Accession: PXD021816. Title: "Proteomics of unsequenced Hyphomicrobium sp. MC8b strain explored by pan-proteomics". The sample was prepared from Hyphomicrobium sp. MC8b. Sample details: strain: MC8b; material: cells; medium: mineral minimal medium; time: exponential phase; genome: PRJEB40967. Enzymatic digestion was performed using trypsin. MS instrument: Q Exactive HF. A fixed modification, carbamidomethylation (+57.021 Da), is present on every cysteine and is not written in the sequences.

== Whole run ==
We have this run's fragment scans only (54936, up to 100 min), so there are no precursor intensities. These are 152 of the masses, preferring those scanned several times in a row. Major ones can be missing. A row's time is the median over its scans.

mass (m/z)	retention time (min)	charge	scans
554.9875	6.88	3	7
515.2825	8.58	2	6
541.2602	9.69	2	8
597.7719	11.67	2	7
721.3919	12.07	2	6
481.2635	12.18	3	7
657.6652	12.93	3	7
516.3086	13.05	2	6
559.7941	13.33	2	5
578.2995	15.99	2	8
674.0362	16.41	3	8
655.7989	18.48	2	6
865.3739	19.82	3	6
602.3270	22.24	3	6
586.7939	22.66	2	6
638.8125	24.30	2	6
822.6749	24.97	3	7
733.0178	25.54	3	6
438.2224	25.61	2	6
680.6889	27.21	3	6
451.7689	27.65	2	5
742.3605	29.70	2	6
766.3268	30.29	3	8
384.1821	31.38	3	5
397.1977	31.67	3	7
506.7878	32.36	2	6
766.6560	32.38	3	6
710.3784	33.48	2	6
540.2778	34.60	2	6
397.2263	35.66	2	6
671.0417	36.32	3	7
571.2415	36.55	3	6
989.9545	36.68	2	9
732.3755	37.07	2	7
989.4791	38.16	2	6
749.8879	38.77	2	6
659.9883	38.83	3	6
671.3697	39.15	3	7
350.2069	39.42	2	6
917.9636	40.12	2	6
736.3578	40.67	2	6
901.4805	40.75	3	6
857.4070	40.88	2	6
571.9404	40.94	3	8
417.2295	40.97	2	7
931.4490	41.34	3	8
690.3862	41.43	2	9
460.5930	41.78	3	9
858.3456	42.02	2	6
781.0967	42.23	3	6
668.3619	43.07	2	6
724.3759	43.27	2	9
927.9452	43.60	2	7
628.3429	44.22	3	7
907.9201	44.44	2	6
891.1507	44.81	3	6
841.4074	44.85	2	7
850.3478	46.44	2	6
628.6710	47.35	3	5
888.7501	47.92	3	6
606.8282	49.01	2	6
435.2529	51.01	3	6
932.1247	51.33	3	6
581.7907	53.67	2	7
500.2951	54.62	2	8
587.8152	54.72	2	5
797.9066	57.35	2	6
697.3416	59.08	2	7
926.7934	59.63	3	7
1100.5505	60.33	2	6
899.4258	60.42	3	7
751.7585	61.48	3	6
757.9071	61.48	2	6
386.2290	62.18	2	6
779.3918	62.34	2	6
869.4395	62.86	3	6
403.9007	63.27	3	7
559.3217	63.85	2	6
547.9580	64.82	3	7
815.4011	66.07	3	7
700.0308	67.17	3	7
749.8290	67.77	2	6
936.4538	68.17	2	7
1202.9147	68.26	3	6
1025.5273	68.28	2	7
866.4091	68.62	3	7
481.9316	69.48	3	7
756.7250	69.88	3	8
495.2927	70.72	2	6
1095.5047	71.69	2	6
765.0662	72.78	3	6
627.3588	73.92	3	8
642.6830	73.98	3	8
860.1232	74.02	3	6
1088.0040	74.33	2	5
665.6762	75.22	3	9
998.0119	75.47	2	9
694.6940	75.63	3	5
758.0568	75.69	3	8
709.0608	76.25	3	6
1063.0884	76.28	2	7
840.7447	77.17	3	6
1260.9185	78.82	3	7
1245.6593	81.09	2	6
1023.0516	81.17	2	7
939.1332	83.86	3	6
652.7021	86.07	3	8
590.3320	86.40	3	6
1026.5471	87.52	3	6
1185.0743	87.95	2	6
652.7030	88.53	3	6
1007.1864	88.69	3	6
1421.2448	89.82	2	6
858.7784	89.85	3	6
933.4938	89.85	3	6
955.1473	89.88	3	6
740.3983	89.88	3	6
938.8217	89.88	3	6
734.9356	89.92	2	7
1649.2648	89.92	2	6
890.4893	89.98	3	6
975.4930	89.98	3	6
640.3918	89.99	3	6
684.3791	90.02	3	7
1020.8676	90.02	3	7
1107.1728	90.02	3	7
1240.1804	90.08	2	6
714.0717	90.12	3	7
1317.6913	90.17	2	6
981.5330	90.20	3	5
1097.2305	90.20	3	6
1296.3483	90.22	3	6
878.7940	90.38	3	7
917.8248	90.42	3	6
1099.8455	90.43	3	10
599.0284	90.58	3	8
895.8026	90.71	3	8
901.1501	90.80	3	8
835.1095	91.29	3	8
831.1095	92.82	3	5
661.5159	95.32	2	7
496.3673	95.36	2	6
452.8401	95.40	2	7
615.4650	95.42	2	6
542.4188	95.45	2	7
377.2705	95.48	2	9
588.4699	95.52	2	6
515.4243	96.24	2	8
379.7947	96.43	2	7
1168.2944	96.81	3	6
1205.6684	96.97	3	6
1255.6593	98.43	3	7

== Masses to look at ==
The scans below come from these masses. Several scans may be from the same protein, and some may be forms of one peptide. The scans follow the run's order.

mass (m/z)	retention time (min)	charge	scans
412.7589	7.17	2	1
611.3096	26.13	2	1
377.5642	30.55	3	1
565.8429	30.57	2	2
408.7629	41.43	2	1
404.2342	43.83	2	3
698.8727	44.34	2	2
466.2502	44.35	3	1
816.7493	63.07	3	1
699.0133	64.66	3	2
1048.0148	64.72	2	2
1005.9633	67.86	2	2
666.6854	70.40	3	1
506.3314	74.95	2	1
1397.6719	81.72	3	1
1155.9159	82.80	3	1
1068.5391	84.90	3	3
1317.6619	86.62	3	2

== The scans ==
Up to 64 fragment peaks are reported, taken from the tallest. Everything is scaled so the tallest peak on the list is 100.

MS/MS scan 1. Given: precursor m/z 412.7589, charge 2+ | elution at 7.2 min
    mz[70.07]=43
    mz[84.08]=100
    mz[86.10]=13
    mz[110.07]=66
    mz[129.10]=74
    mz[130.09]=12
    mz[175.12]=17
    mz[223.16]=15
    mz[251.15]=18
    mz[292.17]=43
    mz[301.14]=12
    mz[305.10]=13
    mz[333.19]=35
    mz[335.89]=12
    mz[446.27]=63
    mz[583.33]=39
Best match: KIHLASR, probability 95%
Ions assigned: 84.08 immonium K-NH3, 86.10 immonium L/I, 110.07 immonium H, 175.12 y1, 223.16 internal IH-CO, 251.15 internal IH, 292.17 y5²⁺, 333.19 y3, 446.27 y4, 583.33 y5

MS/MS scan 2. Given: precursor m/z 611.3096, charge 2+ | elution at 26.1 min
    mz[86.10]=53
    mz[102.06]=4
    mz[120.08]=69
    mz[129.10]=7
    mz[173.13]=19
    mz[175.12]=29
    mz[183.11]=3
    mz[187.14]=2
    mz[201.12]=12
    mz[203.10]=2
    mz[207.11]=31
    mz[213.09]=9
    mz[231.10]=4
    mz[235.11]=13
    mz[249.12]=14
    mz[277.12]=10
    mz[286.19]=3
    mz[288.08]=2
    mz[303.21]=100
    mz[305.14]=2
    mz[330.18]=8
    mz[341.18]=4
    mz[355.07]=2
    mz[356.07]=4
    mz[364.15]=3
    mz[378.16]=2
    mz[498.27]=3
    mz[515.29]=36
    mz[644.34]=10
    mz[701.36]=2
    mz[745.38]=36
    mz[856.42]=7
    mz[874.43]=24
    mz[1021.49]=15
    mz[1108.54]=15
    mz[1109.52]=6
Best match: ISFETEPDKR, probability 99%
Ions assigned: 86.10 immonium L/I, 102.06 immonium E, 120.08 immonium F, 173.13 a2, 175.12 y1, 183.11 b2-H2O, 201.12 b2, 203.10 internal ET-CO, 207.11 internal SF-CO, 213.09 internal PD, 231.10 internal ET, 235.11 internal SF, 249.12 internal FE-CO, 277.12 internal FE, 286.19 y2-NH3, 303.21 y2, 330.18 b3-H2O, 341.18 internal PDK, 364.15 internal SFE, 378.16 internal FET, 498.27 y4-NH3, 515.29 y4, 644.34 y5, 745.38 y6, 856.42 y7-H2O, 874.43 y7, 1021.49 y8, 1108.54 y9

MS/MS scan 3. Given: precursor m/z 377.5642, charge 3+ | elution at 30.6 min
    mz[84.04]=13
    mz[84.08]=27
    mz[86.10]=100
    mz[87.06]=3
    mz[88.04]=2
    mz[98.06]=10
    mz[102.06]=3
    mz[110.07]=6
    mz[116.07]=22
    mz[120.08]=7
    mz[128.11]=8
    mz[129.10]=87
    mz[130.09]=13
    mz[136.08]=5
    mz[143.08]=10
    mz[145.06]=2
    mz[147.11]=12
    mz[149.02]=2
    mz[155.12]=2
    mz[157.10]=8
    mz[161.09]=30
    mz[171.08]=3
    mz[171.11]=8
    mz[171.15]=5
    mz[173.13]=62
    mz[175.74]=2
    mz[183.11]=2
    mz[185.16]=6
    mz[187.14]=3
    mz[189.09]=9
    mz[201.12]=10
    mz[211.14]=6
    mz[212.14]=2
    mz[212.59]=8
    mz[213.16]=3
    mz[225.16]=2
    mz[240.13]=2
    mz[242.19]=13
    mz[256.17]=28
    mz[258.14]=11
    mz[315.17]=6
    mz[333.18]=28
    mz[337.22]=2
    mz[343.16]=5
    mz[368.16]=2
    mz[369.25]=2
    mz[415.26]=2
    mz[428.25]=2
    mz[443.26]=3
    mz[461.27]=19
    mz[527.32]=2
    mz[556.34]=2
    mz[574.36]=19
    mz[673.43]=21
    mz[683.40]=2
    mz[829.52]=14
Best match: TSIGVVLKGEK, probability 99%
Ions assigned: 84.04 immonium E-H2O, 84.08 immonium K-NH3, 86.10 immonium L/I, 102.06 immonium E, 129.10 y1-H2O, 130.09 y1-NH3, 147.11 y1, 157.10 internal GV, 161.09 a2, 171.08 b2-H2O, 171.11 internal IG, 173.13 internal SI-CO, 183.11 internal SI-H2O, 185.16 internal VL-CO, 189.09 b2, 201.12 internal SI, 213.16 internal VL, 242.19 internal LK, 256.17 internal GVV, 258.14 y2-H2O, 315.17 y3-H2O, 333.18 y3, 337.22 y6²⁺, 369.25 internal IGVV, 415.26 y8²⁺, 428.25 internal LKGE, 443.26 y4-H2O, 461.27 y4, 556.34 y5-H2O, 574.36 y5, 673.43 y6, 829.52 y8

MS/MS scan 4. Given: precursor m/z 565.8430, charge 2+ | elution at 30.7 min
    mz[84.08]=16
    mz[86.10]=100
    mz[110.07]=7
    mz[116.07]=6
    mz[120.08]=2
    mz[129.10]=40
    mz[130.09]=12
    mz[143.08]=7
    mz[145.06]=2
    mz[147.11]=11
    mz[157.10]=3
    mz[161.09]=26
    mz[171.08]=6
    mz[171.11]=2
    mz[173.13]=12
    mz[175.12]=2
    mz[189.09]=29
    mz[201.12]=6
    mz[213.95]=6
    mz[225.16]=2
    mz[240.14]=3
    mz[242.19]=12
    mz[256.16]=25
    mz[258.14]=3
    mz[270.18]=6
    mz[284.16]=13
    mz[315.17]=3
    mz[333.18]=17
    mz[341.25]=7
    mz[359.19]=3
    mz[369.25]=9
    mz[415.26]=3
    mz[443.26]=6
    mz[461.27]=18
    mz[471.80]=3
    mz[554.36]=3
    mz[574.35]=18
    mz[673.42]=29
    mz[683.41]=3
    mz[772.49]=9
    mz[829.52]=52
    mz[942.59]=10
Same neutral mass as scan 3, in a different charge state and at about the same time. Recurring here: that scan's b2, y1, y3, y4, y5, y6, y8 and y8²⁺.
Best match: TSIGVVLKGEK, probability 99%
Ions assigned: 84.08 immonium K-NH3, 86.10 immonium L/I, 129.10 y1-H2O, 130.09 y1-NH3, 147.11 y1, 157.10 internal GV, 161.09 a2, 171.08 b2-H2O, 171.11 internal IG, 173.13 internal SI-CO, 189.09 b2, 201.12 internal SI, 242.19 internal LK, 256.16 internal GVV, 258.14 y2-H2O, 270.18 internal IGV, 284.16 b3-H2O, 315.17 y3-H2O, 333.18 y3, 341.25 internal VLK, 359.19 b4, 369.25 internal IGVV, 415.26 y8²⁺, 443.26 y4-H2O, 461.27 y4, 471.80 y9²⁺, 574.35 y5, 673.42 y6, 772.49 y7, 829.52 y8, 942.59 y9

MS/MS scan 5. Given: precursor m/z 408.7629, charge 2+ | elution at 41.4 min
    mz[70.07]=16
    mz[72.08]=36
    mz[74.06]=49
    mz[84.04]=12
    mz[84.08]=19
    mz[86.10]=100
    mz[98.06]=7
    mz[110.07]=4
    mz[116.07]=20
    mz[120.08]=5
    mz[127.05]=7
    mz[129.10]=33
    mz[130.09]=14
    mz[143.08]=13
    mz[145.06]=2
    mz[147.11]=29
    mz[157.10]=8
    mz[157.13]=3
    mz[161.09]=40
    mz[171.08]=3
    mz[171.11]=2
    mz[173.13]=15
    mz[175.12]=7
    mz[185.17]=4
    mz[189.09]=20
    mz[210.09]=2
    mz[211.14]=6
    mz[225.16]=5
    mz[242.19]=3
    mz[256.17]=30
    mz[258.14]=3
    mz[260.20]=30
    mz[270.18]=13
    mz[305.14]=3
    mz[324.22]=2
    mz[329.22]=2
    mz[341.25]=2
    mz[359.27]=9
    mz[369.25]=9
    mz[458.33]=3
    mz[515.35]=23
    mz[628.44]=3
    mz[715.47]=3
Against scan 3, this peptide measures about 314.16 Da lighter. Shared peaks include that scan's b2 and y1. Shifted by that mass: scan 3's y5 to 260.20 (y2 here), y6 to 359.27 (y3 here), y8 to 515.35 (y5 here).
Best match: TSIGVVLK, probability 99%
Ions assigned: 72.08 immonium V, 74.06 a1, 84.08 immonium K-NH3, 86.10 immonium L/I, 129.10 y1-H2O, 130.09 y1-NH3, 147.11 y1, 157.10 internal GV, 161.09 a2, 171.08 b2-H2O, 171.11 internal IG, 189.09 b2, 242.19 y2-H2O, 256.17 internal GVV, 258.14 internal SIG, 260.20 y2, 270.18 internal IGV, 341.25 y3-H2O, 359.27 y3, 369.25 internal IGVV, 458.33 y4, 515.35 y5, 628.44 y6, 715.47 y7

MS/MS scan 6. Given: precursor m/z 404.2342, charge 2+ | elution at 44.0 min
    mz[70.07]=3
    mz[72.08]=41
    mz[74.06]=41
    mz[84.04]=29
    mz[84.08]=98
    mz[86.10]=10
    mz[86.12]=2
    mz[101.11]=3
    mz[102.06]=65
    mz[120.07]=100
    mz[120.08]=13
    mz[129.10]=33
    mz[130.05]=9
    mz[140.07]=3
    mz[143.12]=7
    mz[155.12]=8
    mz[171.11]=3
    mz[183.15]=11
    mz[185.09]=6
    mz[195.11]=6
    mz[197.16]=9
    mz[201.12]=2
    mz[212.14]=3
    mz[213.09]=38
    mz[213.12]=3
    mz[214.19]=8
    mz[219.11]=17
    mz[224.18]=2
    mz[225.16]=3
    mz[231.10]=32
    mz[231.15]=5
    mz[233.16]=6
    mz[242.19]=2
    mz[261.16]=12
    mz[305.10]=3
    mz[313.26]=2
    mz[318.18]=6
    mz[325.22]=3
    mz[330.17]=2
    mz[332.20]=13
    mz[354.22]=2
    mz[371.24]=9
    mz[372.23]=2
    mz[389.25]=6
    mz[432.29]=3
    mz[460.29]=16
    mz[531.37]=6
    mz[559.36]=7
Best match: KLFAVET, probability 98%
Ions assigned: 72.08 immonium V, 74.06 immonium T, 84.04 immonium E-H2O, 84.08 immonium K-NH3, 86.10 immonium L/I, 101.11 a1, 102.06 y1-H2O, 120.07 y1, 120.08 immonium F, 143.12 internal AV-CO, 171.11 internal AV, 214.19 a2, 219.11 internal FA, 224.18 b2-H2O, 225.16 b2-NH3, 231.10 y2-H2O, 233.16 internal LF-CO, 242.19 b2, 261.16 internal LF, 318.18 internal FAV, 330.17 y3-H2O, 332.20 internal LFA, 371.24 b3-H2O, 372.23 b3-NH3, 389.25 b3, 432.29 a4, 460.29 b4, 531.37 a5, 559.36 b5

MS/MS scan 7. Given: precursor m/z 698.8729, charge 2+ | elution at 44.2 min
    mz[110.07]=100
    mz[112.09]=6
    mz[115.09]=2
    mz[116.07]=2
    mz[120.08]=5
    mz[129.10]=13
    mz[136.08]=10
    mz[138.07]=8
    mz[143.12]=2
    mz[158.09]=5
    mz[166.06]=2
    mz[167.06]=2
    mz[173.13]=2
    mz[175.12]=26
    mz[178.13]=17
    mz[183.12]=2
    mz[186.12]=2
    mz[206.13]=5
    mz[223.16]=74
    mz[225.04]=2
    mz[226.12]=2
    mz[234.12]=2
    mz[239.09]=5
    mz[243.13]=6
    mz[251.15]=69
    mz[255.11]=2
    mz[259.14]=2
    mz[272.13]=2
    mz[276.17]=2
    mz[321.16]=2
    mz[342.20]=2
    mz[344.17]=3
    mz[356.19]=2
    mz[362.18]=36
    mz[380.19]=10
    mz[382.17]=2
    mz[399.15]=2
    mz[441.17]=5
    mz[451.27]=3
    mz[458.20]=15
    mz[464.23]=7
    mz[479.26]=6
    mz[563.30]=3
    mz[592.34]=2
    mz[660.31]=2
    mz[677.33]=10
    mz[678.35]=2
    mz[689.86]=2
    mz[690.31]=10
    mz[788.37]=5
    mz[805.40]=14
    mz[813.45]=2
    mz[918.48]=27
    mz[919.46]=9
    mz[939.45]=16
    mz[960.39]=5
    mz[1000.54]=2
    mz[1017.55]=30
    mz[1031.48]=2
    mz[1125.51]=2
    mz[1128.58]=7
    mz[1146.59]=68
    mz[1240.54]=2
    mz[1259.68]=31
Best match: HLEVLQNVGMTR, probability 99%
Ions assigned: 110.07 immonium H, 112.09 immonium R-NH3, 158.09 y1-NH3, 175.12 y1, 223.16 a2, 243.13 internal LE, 251.15 b2, 259.14 y2-NH3, 276.17 y2, 342.20 internal LEV, 356.19 internal LQN, 362.18 b3-H2O, 380.19 b3, 451.27 a4, 464.23 y4, 479.26 b4, 563.30 y5, 592.34 b5, 660.31 y6-NH3, 677.33 y6, 788.37 y7-NH3, 805.40 y7, 918.48 y8, 1017.55 y9, 1128.58 y10-H2O, 1146.59 y10, 1259.68 y11

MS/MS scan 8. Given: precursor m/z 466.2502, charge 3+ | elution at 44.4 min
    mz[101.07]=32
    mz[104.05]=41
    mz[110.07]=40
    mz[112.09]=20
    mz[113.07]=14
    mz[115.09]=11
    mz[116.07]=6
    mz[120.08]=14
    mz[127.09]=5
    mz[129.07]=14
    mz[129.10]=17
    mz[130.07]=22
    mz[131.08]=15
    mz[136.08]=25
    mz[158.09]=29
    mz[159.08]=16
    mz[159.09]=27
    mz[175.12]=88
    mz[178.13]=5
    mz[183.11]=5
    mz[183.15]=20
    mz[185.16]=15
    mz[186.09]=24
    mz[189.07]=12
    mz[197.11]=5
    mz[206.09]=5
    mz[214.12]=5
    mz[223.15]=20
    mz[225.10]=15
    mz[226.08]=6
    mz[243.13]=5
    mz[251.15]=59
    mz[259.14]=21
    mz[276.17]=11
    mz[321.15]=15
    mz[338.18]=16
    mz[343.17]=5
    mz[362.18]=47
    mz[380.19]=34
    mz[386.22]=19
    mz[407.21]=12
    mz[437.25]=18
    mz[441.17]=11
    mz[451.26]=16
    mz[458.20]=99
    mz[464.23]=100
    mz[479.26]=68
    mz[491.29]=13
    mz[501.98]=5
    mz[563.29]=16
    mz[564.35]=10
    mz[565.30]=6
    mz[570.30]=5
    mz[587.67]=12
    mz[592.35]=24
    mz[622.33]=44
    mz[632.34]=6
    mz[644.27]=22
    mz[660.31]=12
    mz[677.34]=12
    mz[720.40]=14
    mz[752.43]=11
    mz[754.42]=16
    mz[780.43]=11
Same neutral mass as scan 7, in a different charge state and at about the same time. Recurring here: scan 7's b3, b4, b5, y1, y2, y4, y5 and y6.
Best match: HLEVLQNVGMTR, probability 99%
Ions assigned: 101.07 immonium Q, 104.05 immonium M, 110.07 immonium H, 112.09 immonium R-NH3, 158.09 y1-NH3, 175.12 y1, 189.07 internal GM, 214.12 internal NV, 223.15 a2, 243.13 internal LE, 251.15 b2, 259.14 y2-NH3, 276.17 y2, 362.18 b3-H2O, 380.19 b3, 407.21 y3, 451.26 a4, 464.23 y4, 479.26 b4, 563.29 y5, 564.35 a5, 592.35 b5, 660.31 y6-NH3, 677.34 y6, 720.40 b6

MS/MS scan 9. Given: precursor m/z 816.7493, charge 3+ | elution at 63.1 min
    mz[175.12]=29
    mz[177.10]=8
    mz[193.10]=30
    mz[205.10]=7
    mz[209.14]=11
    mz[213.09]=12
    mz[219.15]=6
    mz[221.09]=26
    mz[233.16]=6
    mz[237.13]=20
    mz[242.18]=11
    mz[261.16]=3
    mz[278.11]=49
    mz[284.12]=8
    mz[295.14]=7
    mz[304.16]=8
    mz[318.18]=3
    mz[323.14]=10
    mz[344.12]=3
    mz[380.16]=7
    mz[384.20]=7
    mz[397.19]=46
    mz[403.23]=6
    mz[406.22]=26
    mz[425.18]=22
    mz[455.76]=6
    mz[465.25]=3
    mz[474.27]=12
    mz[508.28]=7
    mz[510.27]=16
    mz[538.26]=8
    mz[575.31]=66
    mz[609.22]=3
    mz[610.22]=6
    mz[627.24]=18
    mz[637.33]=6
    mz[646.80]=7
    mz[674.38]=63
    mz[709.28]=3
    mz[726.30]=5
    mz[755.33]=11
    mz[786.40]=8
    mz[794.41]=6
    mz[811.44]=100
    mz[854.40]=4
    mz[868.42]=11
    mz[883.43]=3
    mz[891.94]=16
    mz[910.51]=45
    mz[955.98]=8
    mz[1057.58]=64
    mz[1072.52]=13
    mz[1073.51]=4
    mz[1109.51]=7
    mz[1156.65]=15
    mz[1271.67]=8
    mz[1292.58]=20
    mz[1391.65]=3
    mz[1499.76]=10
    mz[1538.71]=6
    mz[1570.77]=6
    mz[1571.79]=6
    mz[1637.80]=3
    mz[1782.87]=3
Best match: GYGFIKPDAGGNDVFVHVTAVER, probability 99%
Ions assigned: 175.12 y1, 177.10 internal GF-CO, 193.10 a2, 205.10 internal GF, 209.14 internal VH-CO, 213.09 internal PD, 221.09 b2, 233.16 internal FI-CO, 237.13 internal VH, 242.18 internal IK, 261.16 internal FI, 278.11 b3, 284.12 internal PDA, 304.16 y2, 318.18 internal GFI, 344.12 internal GGND, 384.20 internal FVH, 397.19 a4, 403.23 y3, 406.22 y7²⁺, 425.18 b4, 455.76 y8²⁺, 474.27 y4, 510.27 a5, 538.26 b5, 575.31 y5, 646.80 b13²⁺, 674.38 y6, 794.41 y7-NH3, 811.44 y7, 883.43 y17-NH3²⁺, 891.94 y17²⁺, 910.51 y8, 955.98 y18²⁺, 1057.58 y9, 1156.65 y10, 1271.67 y11, 1292.58 b13, 1391.65 b14, 1499.76 y14, 1538.71 b15, 1637.80 b16, 1782.87 y17

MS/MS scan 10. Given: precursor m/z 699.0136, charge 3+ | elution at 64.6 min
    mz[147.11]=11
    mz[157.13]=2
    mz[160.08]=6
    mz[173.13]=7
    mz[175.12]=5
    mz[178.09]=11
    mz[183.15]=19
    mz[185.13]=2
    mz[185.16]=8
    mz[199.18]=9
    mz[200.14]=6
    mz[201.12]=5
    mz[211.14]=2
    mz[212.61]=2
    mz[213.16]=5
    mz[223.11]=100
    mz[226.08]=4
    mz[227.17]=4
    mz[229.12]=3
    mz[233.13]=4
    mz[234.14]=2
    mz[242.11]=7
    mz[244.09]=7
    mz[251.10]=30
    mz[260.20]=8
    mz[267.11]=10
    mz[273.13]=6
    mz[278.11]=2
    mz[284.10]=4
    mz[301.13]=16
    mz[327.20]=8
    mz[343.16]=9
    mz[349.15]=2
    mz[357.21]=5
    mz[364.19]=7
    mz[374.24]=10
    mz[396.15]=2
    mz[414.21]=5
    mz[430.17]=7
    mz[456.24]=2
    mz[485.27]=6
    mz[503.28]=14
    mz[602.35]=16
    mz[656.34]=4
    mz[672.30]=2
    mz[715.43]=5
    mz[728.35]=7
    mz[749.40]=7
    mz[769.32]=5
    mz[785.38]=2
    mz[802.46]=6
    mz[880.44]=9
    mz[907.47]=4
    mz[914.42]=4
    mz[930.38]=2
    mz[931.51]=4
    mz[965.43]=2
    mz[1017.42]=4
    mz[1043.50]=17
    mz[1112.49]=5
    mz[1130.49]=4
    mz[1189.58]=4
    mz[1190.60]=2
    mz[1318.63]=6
Best match: SYLIYHEEEESLVENIK, probability 99%
Ions assigned: 147.11 y1, 173.13 internal SL-CO, 185.16 internal LV-CO, 199.18 internal LI-CO, 201.12 internal SL, 213.16 internal LV, 223.11 a2, 226.08 internal EN-H2O, 227.17 internal LI, 229.12 internal VE, 244.09 internal EN, 251.10 b2, 260.20 y2, 267.11 internal HE, 273.13 internal YH-CO, 301.13 internal YH, 343.16 internal VEN, 357.21 y3-NH3, 364.19 b3, 374.24 y3, 396.15 internal HEE, 414.21 internal IYH, 430.17 internal YHE, 456.24 internal LVEN, 485.27 y4-H2O, 503.28 y4, 602.35 y5, 715.43 y6, 728.35 y12²⁺, 802.46 y7, 931.51 y8, 1189.58 y10, 1318.63 y11

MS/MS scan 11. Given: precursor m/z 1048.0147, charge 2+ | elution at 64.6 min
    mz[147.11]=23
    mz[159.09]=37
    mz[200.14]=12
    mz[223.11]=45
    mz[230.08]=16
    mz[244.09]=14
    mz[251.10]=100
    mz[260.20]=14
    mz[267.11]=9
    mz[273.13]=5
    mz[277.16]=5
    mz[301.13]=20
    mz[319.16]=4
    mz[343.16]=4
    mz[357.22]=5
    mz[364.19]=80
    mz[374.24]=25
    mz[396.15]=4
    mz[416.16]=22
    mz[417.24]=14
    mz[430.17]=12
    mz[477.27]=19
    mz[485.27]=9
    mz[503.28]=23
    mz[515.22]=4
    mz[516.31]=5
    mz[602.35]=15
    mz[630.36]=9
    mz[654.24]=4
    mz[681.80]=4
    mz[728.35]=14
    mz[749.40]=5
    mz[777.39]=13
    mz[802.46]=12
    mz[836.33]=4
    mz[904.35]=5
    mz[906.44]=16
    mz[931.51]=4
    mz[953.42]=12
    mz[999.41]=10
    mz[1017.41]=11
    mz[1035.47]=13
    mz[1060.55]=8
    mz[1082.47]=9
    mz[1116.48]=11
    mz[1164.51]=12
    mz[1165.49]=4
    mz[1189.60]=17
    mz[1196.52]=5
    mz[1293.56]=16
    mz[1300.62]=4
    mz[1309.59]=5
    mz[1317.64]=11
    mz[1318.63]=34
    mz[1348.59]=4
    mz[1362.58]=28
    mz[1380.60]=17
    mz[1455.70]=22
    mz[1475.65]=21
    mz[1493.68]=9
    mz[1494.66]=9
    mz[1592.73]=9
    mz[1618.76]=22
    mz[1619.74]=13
Same neutral mass as scan 10, at another charge and at about the same time. The peaks in common include that scan's y3, y4, y5, y7, y8, y10, y11 and y12²⁺.
Best match: SYLIYHEEEESLVENIK, probability 99%
Ions assigned: 147.11 y1, 223.11 a2, 244.09 internal EN, 251.10 b2, 260.20 y2, 267.11 internal HE, 273.13 internal YH-CO, 277.16 internal YL, 301.13 internal YH, 343.16 internal VEN, 357.22 y3-NH3, 364.19 b3, 374.24 y3, 396.15 internal HEE, 430.17 internal YHE, 477.27 b4, 485.27 y4-H2O, 503.28 y4, 602.35 y5, 681.80 b11-H2O²⁺, 728.35 y12²⁺, 749.40 a6, 777.39 b6, 802.46 y7, 906.44 b7, 931.51 y8, 1035.47 b8, 1060.55 y9, 1164.51 b9, 1189.60 y10, 1293.56 b10, 1300.62 y11-H2O, 1318.63 y11, 1362.58 b11-H2O, 1380.60 b11, 1455.70 y12, 1475.65 b12-H2O, 1493.68 b12, 1592.73 b13, 1618.76 y13

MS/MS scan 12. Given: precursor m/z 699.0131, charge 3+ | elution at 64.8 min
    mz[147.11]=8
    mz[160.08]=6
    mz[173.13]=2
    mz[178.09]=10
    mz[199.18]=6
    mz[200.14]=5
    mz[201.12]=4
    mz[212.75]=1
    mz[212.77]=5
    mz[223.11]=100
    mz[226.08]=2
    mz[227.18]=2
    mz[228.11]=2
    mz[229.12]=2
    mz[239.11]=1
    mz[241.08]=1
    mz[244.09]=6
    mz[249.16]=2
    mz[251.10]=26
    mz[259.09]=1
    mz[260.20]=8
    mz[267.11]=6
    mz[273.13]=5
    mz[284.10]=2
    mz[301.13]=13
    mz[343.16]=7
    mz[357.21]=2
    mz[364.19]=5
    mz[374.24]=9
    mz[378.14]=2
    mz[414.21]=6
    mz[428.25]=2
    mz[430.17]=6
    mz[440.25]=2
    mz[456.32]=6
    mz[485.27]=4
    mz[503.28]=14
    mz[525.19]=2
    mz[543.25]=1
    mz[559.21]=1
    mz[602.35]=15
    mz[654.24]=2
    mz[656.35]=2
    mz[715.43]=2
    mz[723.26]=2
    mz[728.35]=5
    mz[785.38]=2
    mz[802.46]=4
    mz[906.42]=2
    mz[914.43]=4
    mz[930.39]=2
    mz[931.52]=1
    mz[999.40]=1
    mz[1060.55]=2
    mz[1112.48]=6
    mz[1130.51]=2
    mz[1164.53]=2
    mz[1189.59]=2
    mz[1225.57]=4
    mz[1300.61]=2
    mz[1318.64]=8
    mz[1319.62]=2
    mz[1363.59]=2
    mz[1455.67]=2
The same precursor as scan 10 and at about the same time. Recurring here: scan 10's y4, y5, y6, y7, y8, y10, y11 and y12²⁺.
Best match: SYLIYHEEEESLVENIK, probability 99%
Ions assigned: 147.11 y1, 173.13 internal SL-CO, 199.18 internal LI-CO, 201.12 internal SL, 223.11 a2, 226.08 internal EN-H2O, 227.18 internal LI, 229.12 internal VE, 239.11 internal HE-CO, 241.08 internal EE-H2O, 244.09 internal EN, 251.10 b2, 259.09 internal EE, 260.20 y2, 267.11 internal HE, 273.13 internal YH-CO, 301.13 internal YH, 343.16 internal VEN, 357.21 y3-NH3, 364.19 b3, 374.24 y3, 414.21 internal IYH, 430.17 internal YHE, 485.27 y4-H2O, 503.28 y4, 525.19 internal HEEE, 559.21 internal YHEE, 602.35 y5, 715.43 y6, 728.35 y12²⁺, 802.46 y7, 906.42 b7, 931.52 y8, 1060.55 y9, 1164.53 b9, 1189.59 y10, 1300.61 y11-H2O, 1318.64 y11

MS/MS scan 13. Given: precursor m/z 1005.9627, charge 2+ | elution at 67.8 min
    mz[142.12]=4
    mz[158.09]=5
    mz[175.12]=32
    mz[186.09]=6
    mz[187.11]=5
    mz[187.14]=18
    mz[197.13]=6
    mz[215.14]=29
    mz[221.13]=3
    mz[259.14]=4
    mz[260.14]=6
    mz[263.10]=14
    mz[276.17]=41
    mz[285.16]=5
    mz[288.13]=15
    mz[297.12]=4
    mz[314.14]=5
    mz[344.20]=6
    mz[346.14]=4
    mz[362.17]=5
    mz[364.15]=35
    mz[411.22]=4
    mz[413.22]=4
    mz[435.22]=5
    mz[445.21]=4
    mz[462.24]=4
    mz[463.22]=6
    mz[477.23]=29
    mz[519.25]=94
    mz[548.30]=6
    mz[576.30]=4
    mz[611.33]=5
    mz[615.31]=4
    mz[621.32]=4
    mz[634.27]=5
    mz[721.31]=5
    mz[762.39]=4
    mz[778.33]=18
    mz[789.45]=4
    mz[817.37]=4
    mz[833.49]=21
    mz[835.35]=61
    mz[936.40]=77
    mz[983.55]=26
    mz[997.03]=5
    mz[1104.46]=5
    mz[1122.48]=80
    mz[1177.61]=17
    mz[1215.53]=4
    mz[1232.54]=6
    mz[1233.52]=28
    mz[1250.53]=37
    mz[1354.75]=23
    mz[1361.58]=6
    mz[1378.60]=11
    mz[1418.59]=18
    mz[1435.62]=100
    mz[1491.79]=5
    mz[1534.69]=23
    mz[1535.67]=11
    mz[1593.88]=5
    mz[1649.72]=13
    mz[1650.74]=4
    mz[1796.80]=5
Best match: unidentified

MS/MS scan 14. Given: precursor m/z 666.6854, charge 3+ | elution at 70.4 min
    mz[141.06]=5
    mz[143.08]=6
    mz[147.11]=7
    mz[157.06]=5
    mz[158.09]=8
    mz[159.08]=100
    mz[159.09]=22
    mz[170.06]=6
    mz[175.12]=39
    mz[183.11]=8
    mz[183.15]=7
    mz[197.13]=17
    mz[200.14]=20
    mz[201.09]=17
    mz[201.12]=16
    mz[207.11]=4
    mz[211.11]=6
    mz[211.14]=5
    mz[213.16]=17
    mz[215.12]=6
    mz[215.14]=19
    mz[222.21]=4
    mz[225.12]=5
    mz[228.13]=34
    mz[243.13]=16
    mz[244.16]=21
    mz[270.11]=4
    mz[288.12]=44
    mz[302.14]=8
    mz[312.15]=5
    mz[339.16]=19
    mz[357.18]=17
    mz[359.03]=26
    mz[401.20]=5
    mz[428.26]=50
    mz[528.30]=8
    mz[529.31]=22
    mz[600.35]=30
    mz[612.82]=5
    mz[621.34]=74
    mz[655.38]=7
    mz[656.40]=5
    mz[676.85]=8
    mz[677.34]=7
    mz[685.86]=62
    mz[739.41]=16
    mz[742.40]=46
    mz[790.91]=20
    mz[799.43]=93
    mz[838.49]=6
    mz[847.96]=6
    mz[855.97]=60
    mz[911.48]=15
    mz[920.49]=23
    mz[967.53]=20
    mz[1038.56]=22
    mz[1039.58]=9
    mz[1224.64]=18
Best match: SAELNLEWAEVRAPISGR, probability 99%
Ions assigned: 141.06 b2-H2O, 158.09 y1-NH3, 159.08 b2, 159.09 immonium W, 175.12 y1, 183.11 internal IS-H2O, 183.15 internal PI-CO, 200.14 internal LN-CO, 201.09 internal AE, 201.12 internal IS, 211.14 internal PI, 215.12 y2-NH3, 215.14 internal EL-CO, 225.12 internal EL-H2O, 228.13 internal LN, 243.13 internal EL, 270.11 b3-H2O, 288.12 b3, 302.14 y3-NH3, 339.16 internal ELN-H2O, 357.18 internal ELN, 401.20 b4, 428.26 y8²⁺, 528.30 y10²⁺, 529.31 y5, 600.35 y6, 612.82 y11-NH3²⁺, 621.34 y11²⁺, 676.85 y12-H2O²⁺, 685.86 y12²⁺, 742.40 y13²⁺, 790.91 y14-NH3²⁺, 799.43 y14²⁺, 838.49 y8-NH3, 855.97 y15²⁺, 911.48 y16-H2O²⁺, 920.49 y16²⁺, 967.53 y9-NH3, 1224.64 y11-NH3

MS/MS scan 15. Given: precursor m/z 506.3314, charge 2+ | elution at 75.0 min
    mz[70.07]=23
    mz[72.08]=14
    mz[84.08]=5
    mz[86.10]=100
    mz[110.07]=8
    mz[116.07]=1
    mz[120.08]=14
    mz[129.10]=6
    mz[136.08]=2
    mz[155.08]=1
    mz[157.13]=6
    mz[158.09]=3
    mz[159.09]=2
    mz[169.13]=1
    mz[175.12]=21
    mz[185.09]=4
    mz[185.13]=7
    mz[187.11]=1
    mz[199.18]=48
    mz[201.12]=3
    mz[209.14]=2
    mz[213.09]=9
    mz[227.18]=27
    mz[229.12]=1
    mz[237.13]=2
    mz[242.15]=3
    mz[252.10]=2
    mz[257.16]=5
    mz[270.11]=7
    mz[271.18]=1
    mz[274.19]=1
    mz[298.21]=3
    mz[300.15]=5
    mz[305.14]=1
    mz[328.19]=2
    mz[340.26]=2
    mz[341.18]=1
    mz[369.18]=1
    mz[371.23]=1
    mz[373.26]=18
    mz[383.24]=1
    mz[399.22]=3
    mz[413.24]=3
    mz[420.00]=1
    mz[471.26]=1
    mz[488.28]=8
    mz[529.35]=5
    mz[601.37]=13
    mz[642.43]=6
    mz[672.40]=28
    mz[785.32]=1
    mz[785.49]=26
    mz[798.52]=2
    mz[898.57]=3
Best match: LLIAIDVVR, probability 99%
Ions assigned: 72.08 immonium V, 86.10 immonium L/I, 157.13 internal IA-CO, 158.09 y1-NH3, 175.12 y1, 185.13 internal IA, 199.18 a2, 201.12 internal ID-CO, 227.18 b2, 229.12 internal ID, 257.16 y2-NH3, 274.19 y2, 298.21 internal LIA, 300.15 internal AID, 328.19 internal IDV, 340.26 b3, 373.26 y3, 399.22 internal AIDV, 413.24 internal IAID, 471.26 y4-NH3, 488.28 y4, 601.37 y5, 672.40 y6, 785.49 y7, 898.57 y8

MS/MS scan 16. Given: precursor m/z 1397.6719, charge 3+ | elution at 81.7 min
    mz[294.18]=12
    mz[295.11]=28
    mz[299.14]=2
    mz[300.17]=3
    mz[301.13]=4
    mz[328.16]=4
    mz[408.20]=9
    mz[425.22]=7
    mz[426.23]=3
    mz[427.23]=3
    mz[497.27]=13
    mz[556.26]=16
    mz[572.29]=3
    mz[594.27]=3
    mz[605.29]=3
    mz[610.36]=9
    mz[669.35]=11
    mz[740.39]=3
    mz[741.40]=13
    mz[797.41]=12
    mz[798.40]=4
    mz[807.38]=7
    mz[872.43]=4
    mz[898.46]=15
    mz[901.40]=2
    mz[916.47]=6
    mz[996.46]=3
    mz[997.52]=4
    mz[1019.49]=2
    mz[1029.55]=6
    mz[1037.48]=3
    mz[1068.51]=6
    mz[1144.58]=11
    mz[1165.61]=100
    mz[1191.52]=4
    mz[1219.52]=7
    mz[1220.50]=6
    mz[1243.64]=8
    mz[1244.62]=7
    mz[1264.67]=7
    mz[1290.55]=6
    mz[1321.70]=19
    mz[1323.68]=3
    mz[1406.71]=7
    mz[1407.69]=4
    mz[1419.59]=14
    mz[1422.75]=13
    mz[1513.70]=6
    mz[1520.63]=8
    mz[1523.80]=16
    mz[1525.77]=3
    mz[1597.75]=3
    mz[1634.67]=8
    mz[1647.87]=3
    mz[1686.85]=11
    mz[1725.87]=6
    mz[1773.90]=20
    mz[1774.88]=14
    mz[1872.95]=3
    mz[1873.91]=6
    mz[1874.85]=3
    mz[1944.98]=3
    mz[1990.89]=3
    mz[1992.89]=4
Best match: YMIWNVCDHAETNKEVGAQAVSYTTGVPAVTGAIMMFK as its M+1 isotope, probability 90%; or YMIWNVCDHAETNKEVGAQ(deam)AVSYTTGVPAVTGAIMMFK, probability 5%
Ions assigned for the leading candidate: 294.18 y2, 295.11 b2, 300.17 internal IW, 301.13 internal WN, 328.16 internal GAQA, 408.20 b3, 425.22 y3, 497.27 internal PAVTGA, 556.26 y4, 594.27 b4, 669.35 y5, 740.39 y6, 797.41 y7, 807.38 b6, 898.46 y8, 997.52 y9, 1165.61 y11, 1219.52 b9, 1264.67 y12, 1290.55 b10, 1321.70 y13, 1419.59 b11, 1422.75 y14, 1520.63 b12, 1523.80 y15, 1634.67 b13, 1686.85 y16, 1773.90 y17, 1872.95 y18, 1874.85 b35-NH3²⁺, 1990.89 b16

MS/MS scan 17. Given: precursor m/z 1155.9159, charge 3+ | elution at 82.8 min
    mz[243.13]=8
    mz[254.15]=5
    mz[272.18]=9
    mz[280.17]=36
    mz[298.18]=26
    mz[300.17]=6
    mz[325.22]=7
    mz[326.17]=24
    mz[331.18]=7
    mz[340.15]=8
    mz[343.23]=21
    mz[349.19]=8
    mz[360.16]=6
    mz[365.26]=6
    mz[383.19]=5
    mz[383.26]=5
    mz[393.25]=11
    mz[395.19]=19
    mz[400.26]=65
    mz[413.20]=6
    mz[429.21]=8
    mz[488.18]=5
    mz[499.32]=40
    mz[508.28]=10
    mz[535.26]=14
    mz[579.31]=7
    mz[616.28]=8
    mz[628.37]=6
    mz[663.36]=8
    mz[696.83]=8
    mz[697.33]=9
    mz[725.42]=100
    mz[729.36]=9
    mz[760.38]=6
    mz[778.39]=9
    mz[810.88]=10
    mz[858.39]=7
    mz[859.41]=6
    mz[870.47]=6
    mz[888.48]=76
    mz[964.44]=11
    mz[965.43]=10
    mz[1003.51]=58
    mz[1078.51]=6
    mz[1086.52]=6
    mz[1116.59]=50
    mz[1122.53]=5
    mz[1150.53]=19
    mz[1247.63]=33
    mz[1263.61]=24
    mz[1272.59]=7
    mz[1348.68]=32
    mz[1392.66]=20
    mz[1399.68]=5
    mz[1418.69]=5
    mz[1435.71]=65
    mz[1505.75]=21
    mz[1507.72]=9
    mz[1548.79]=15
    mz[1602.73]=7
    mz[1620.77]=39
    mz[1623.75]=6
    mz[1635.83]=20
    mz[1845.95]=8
Best match: GKYWKDGEWIEIDPLSISTMIDYPEVGPVK, probability 99%
Ions assigned: 243.13 internal IE, 254.15 internal VGP, 272.18 internal WI-CO, 280.17 internal PLS-H2O, 298.18 internal PLS, 300.17 internal WI, 325.22 y3-H2O, 326.17 internal IDP, 331.18 b3-H2O, 343.23 y3, 349.19 b3, 360.16 internal MID, 383.19 internal PEVG, 400.26 y4, 413.20 internal DPLS, 429.21 internal EWI, 488.18 internal DGEW, 499.32 y5, 535.26 b4, 579.31 internal PEVGPV, 628.37 y6, 663.36 b5, 696.83 b11²⁺, 697.33 b11²⁺+i, 725.42 y7, 760.38 b6-H2O, 778.39 b6, 810.88 b13²⁺, 859.41 b14²⁺, 870.47 y8-H2O, 888.48 y8, 964.44 b8, 1003.51 y9, 1116.59 y10, 1122.53 a9, 1150.53 b9, 1247.63 y11, 1263.61 b10, 1348.68 y12, 1392.66 b11, 1418.69 y13-NH3, 1435.71 y13, 1505.75 b12, 1548.79 y14, 1620.77 b13, 1635.83 y15, 1845.95 y17

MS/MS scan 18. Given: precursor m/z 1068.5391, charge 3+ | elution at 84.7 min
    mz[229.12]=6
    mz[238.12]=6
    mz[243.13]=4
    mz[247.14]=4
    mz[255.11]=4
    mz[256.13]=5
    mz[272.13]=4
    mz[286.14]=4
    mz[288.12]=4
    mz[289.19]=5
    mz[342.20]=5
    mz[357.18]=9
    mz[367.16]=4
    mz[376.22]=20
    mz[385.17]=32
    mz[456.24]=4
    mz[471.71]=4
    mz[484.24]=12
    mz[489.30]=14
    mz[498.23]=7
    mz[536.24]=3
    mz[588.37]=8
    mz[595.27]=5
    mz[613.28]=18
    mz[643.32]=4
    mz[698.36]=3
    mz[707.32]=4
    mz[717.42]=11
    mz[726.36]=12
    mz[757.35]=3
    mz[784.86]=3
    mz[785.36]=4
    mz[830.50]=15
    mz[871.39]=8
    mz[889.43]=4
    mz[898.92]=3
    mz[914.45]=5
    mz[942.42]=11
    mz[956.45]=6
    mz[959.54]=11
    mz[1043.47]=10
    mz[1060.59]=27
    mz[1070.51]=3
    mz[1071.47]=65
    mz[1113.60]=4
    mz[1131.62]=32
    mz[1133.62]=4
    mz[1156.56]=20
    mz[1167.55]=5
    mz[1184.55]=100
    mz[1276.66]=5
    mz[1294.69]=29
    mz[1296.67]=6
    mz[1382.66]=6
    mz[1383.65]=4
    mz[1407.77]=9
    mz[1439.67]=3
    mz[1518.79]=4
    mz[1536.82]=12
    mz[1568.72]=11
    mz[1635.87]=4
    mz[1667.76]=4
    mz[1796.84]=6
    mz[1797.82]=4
Best match: DRP(ox)DGTVNGELPTGEIELYATEIEVLSAAK, probability 70%; or another sequence or form, probability 30%
Ions assigned: 238.12 internal PTG-H2O, 255.11 b2-NH3, 256.13 internal PTG, 272.13 b2, 288.12 internal TGE, 289.19 y3, 342.20 internal IEV, 376.22 y4, 385.17 internal PTGE, 489.30 y5, 588.37 y6, 717.42 y7, 757.35 b7, 830.50 y8, 871.39 b8, 898.92 b17²⁺, 959.54 y9, 1060.59 y10, 1131.62 y11, 1294.69 y12, 1407.77 y13, 1536.82 y14, 1796.84 b17

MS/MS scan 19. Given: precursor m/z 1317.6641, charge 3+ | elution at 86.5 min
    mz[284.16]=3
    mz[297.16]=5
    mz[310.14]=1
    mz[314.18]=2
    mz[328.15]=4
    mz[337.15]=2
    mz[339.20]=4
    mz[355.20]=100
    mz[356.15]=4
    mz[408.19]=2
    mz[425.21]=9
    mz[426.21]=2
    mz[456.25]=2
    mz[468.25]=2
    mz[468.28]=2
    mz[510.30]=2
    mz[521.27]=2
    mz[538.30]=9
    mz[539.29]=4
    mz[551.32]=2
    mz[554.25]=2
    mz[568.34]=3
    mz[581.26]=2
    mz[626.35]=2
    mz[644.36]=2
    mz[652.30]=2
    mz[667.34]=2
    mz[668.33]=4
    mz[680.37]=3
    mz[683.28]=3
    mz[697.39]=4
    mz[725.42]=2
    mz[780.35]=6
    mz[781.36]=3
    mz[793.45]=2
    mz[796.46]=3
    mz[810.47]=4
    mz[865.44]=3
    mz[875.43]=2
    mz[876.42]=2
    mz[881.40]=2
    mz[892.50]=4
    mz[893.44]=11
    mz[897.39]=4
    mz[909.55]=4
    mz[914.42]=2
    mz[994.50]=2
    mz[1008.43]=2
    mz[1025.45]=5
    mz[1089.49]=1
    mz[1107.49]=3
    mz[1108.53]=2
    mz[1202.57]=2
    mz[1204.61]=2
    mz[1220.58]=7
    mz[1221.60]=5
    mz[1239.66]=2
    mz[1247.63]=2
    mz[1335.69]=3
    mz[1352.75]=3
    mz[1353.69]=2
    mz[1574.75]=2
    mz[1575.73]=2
Best match: none found

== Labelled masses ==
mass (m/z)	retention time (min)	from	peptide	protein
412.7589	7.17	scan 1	KIHLASR	Carboxynorspermidine dehydrogenase (A0A1I7NWY4)
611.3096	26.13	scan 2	ISFETEPDKR	Cold shock protein (Beta-ribbon, CspA family) (A0A1I7NJI2)
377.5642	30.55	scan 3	TSIGVVLKGEK	Carboxynorspermidine dehydrogenase (A0A1I7NWY4)
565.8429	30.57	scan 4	TSIGVVLKGEK	Carboxynorspermidine dehydrogenase (A0A1I7NWY4)
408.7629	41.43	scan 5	TSIGVVLK	Carboxynorspermidine dehydrogenase (A0A1I7NWY4)
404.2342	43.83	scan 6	KLFAVET	Carboxynorspermidine dehydrogenase (A0A1I7NWY4)
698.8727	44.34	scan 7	HLEVLQNVGMTR	Carboxynorspermidine dehydrogenase (A0A1I7NWY4)
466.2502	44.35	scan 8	HLEVLQNVGMTR	Carboxynorspermidine dehydrogenase (A0A1I7NWY4)
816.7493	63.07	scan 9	GYGFIKPDAGGNDVFVHVTAVER	Cold shock protein (Beta-ribbon, CspA family) (A0A1I7NJI2)
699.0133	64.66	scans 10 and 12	SYLIYHEEEESLVENIK	Carboxynorspermidine dehydrogenase (A0A1I7NWY4)
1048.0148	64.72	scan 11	SYLIYHEEEESLVENIK	Carboxynorspermidine dehydrogenase (A0A1I7NWY4)
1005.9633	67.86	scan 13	unknown	-
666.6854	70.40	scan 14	SAELNLEWAEVRAPISGR	-
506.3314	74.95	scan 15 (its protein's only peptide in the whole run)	LLIAIDVVR	YARHG domain-containing protein (A0A1I7NPX3) (rests on one peptide)
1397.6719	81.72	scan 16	YMIWNVCDHAETNKEVGAQAVSYTTGVPAVTGAIMMFK as its M+1 isotope	Carboxynorspermidine dehydrogenase (A0A1I7NWY4)
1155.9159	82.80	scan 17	GKYWKDGEWIEIDPLSISTMIDYPEVGPVK	Carboxynorspermidine dehydrogenase (A0A1I7NWY4) (or a close relative)
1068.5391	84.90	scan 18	DRP(ox)DGTVNGELPTGEIELYATEIEVLSAAK (uncertain)	-
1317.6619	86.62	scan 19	unknown	-

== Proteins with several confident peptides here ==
- Scans 1, 3, 4, 5, 6, 7, 8, 10, 11, 12, 16 and 17: 8 peptides of Carboxynorspermidine dehydrogenase (SAMN04488557_4188, A0A1I7NWY4, Hyphomicrobium facile). These scans cover residues 59-65, 222-268, 286-297, 332-342, 349-386 and 428-434 of its 434 residues. 1 of the peptides could also come from a close relative.
- Scans 2 and 9: 2 peptides of Cold shock protein (Beta-ribbon, CspA family) (SAMN04488557_2406, A0A1I7NJI2, Hyphomicrobium facile). These scans cover residues 15-37 and 49-58 of its 71 residues.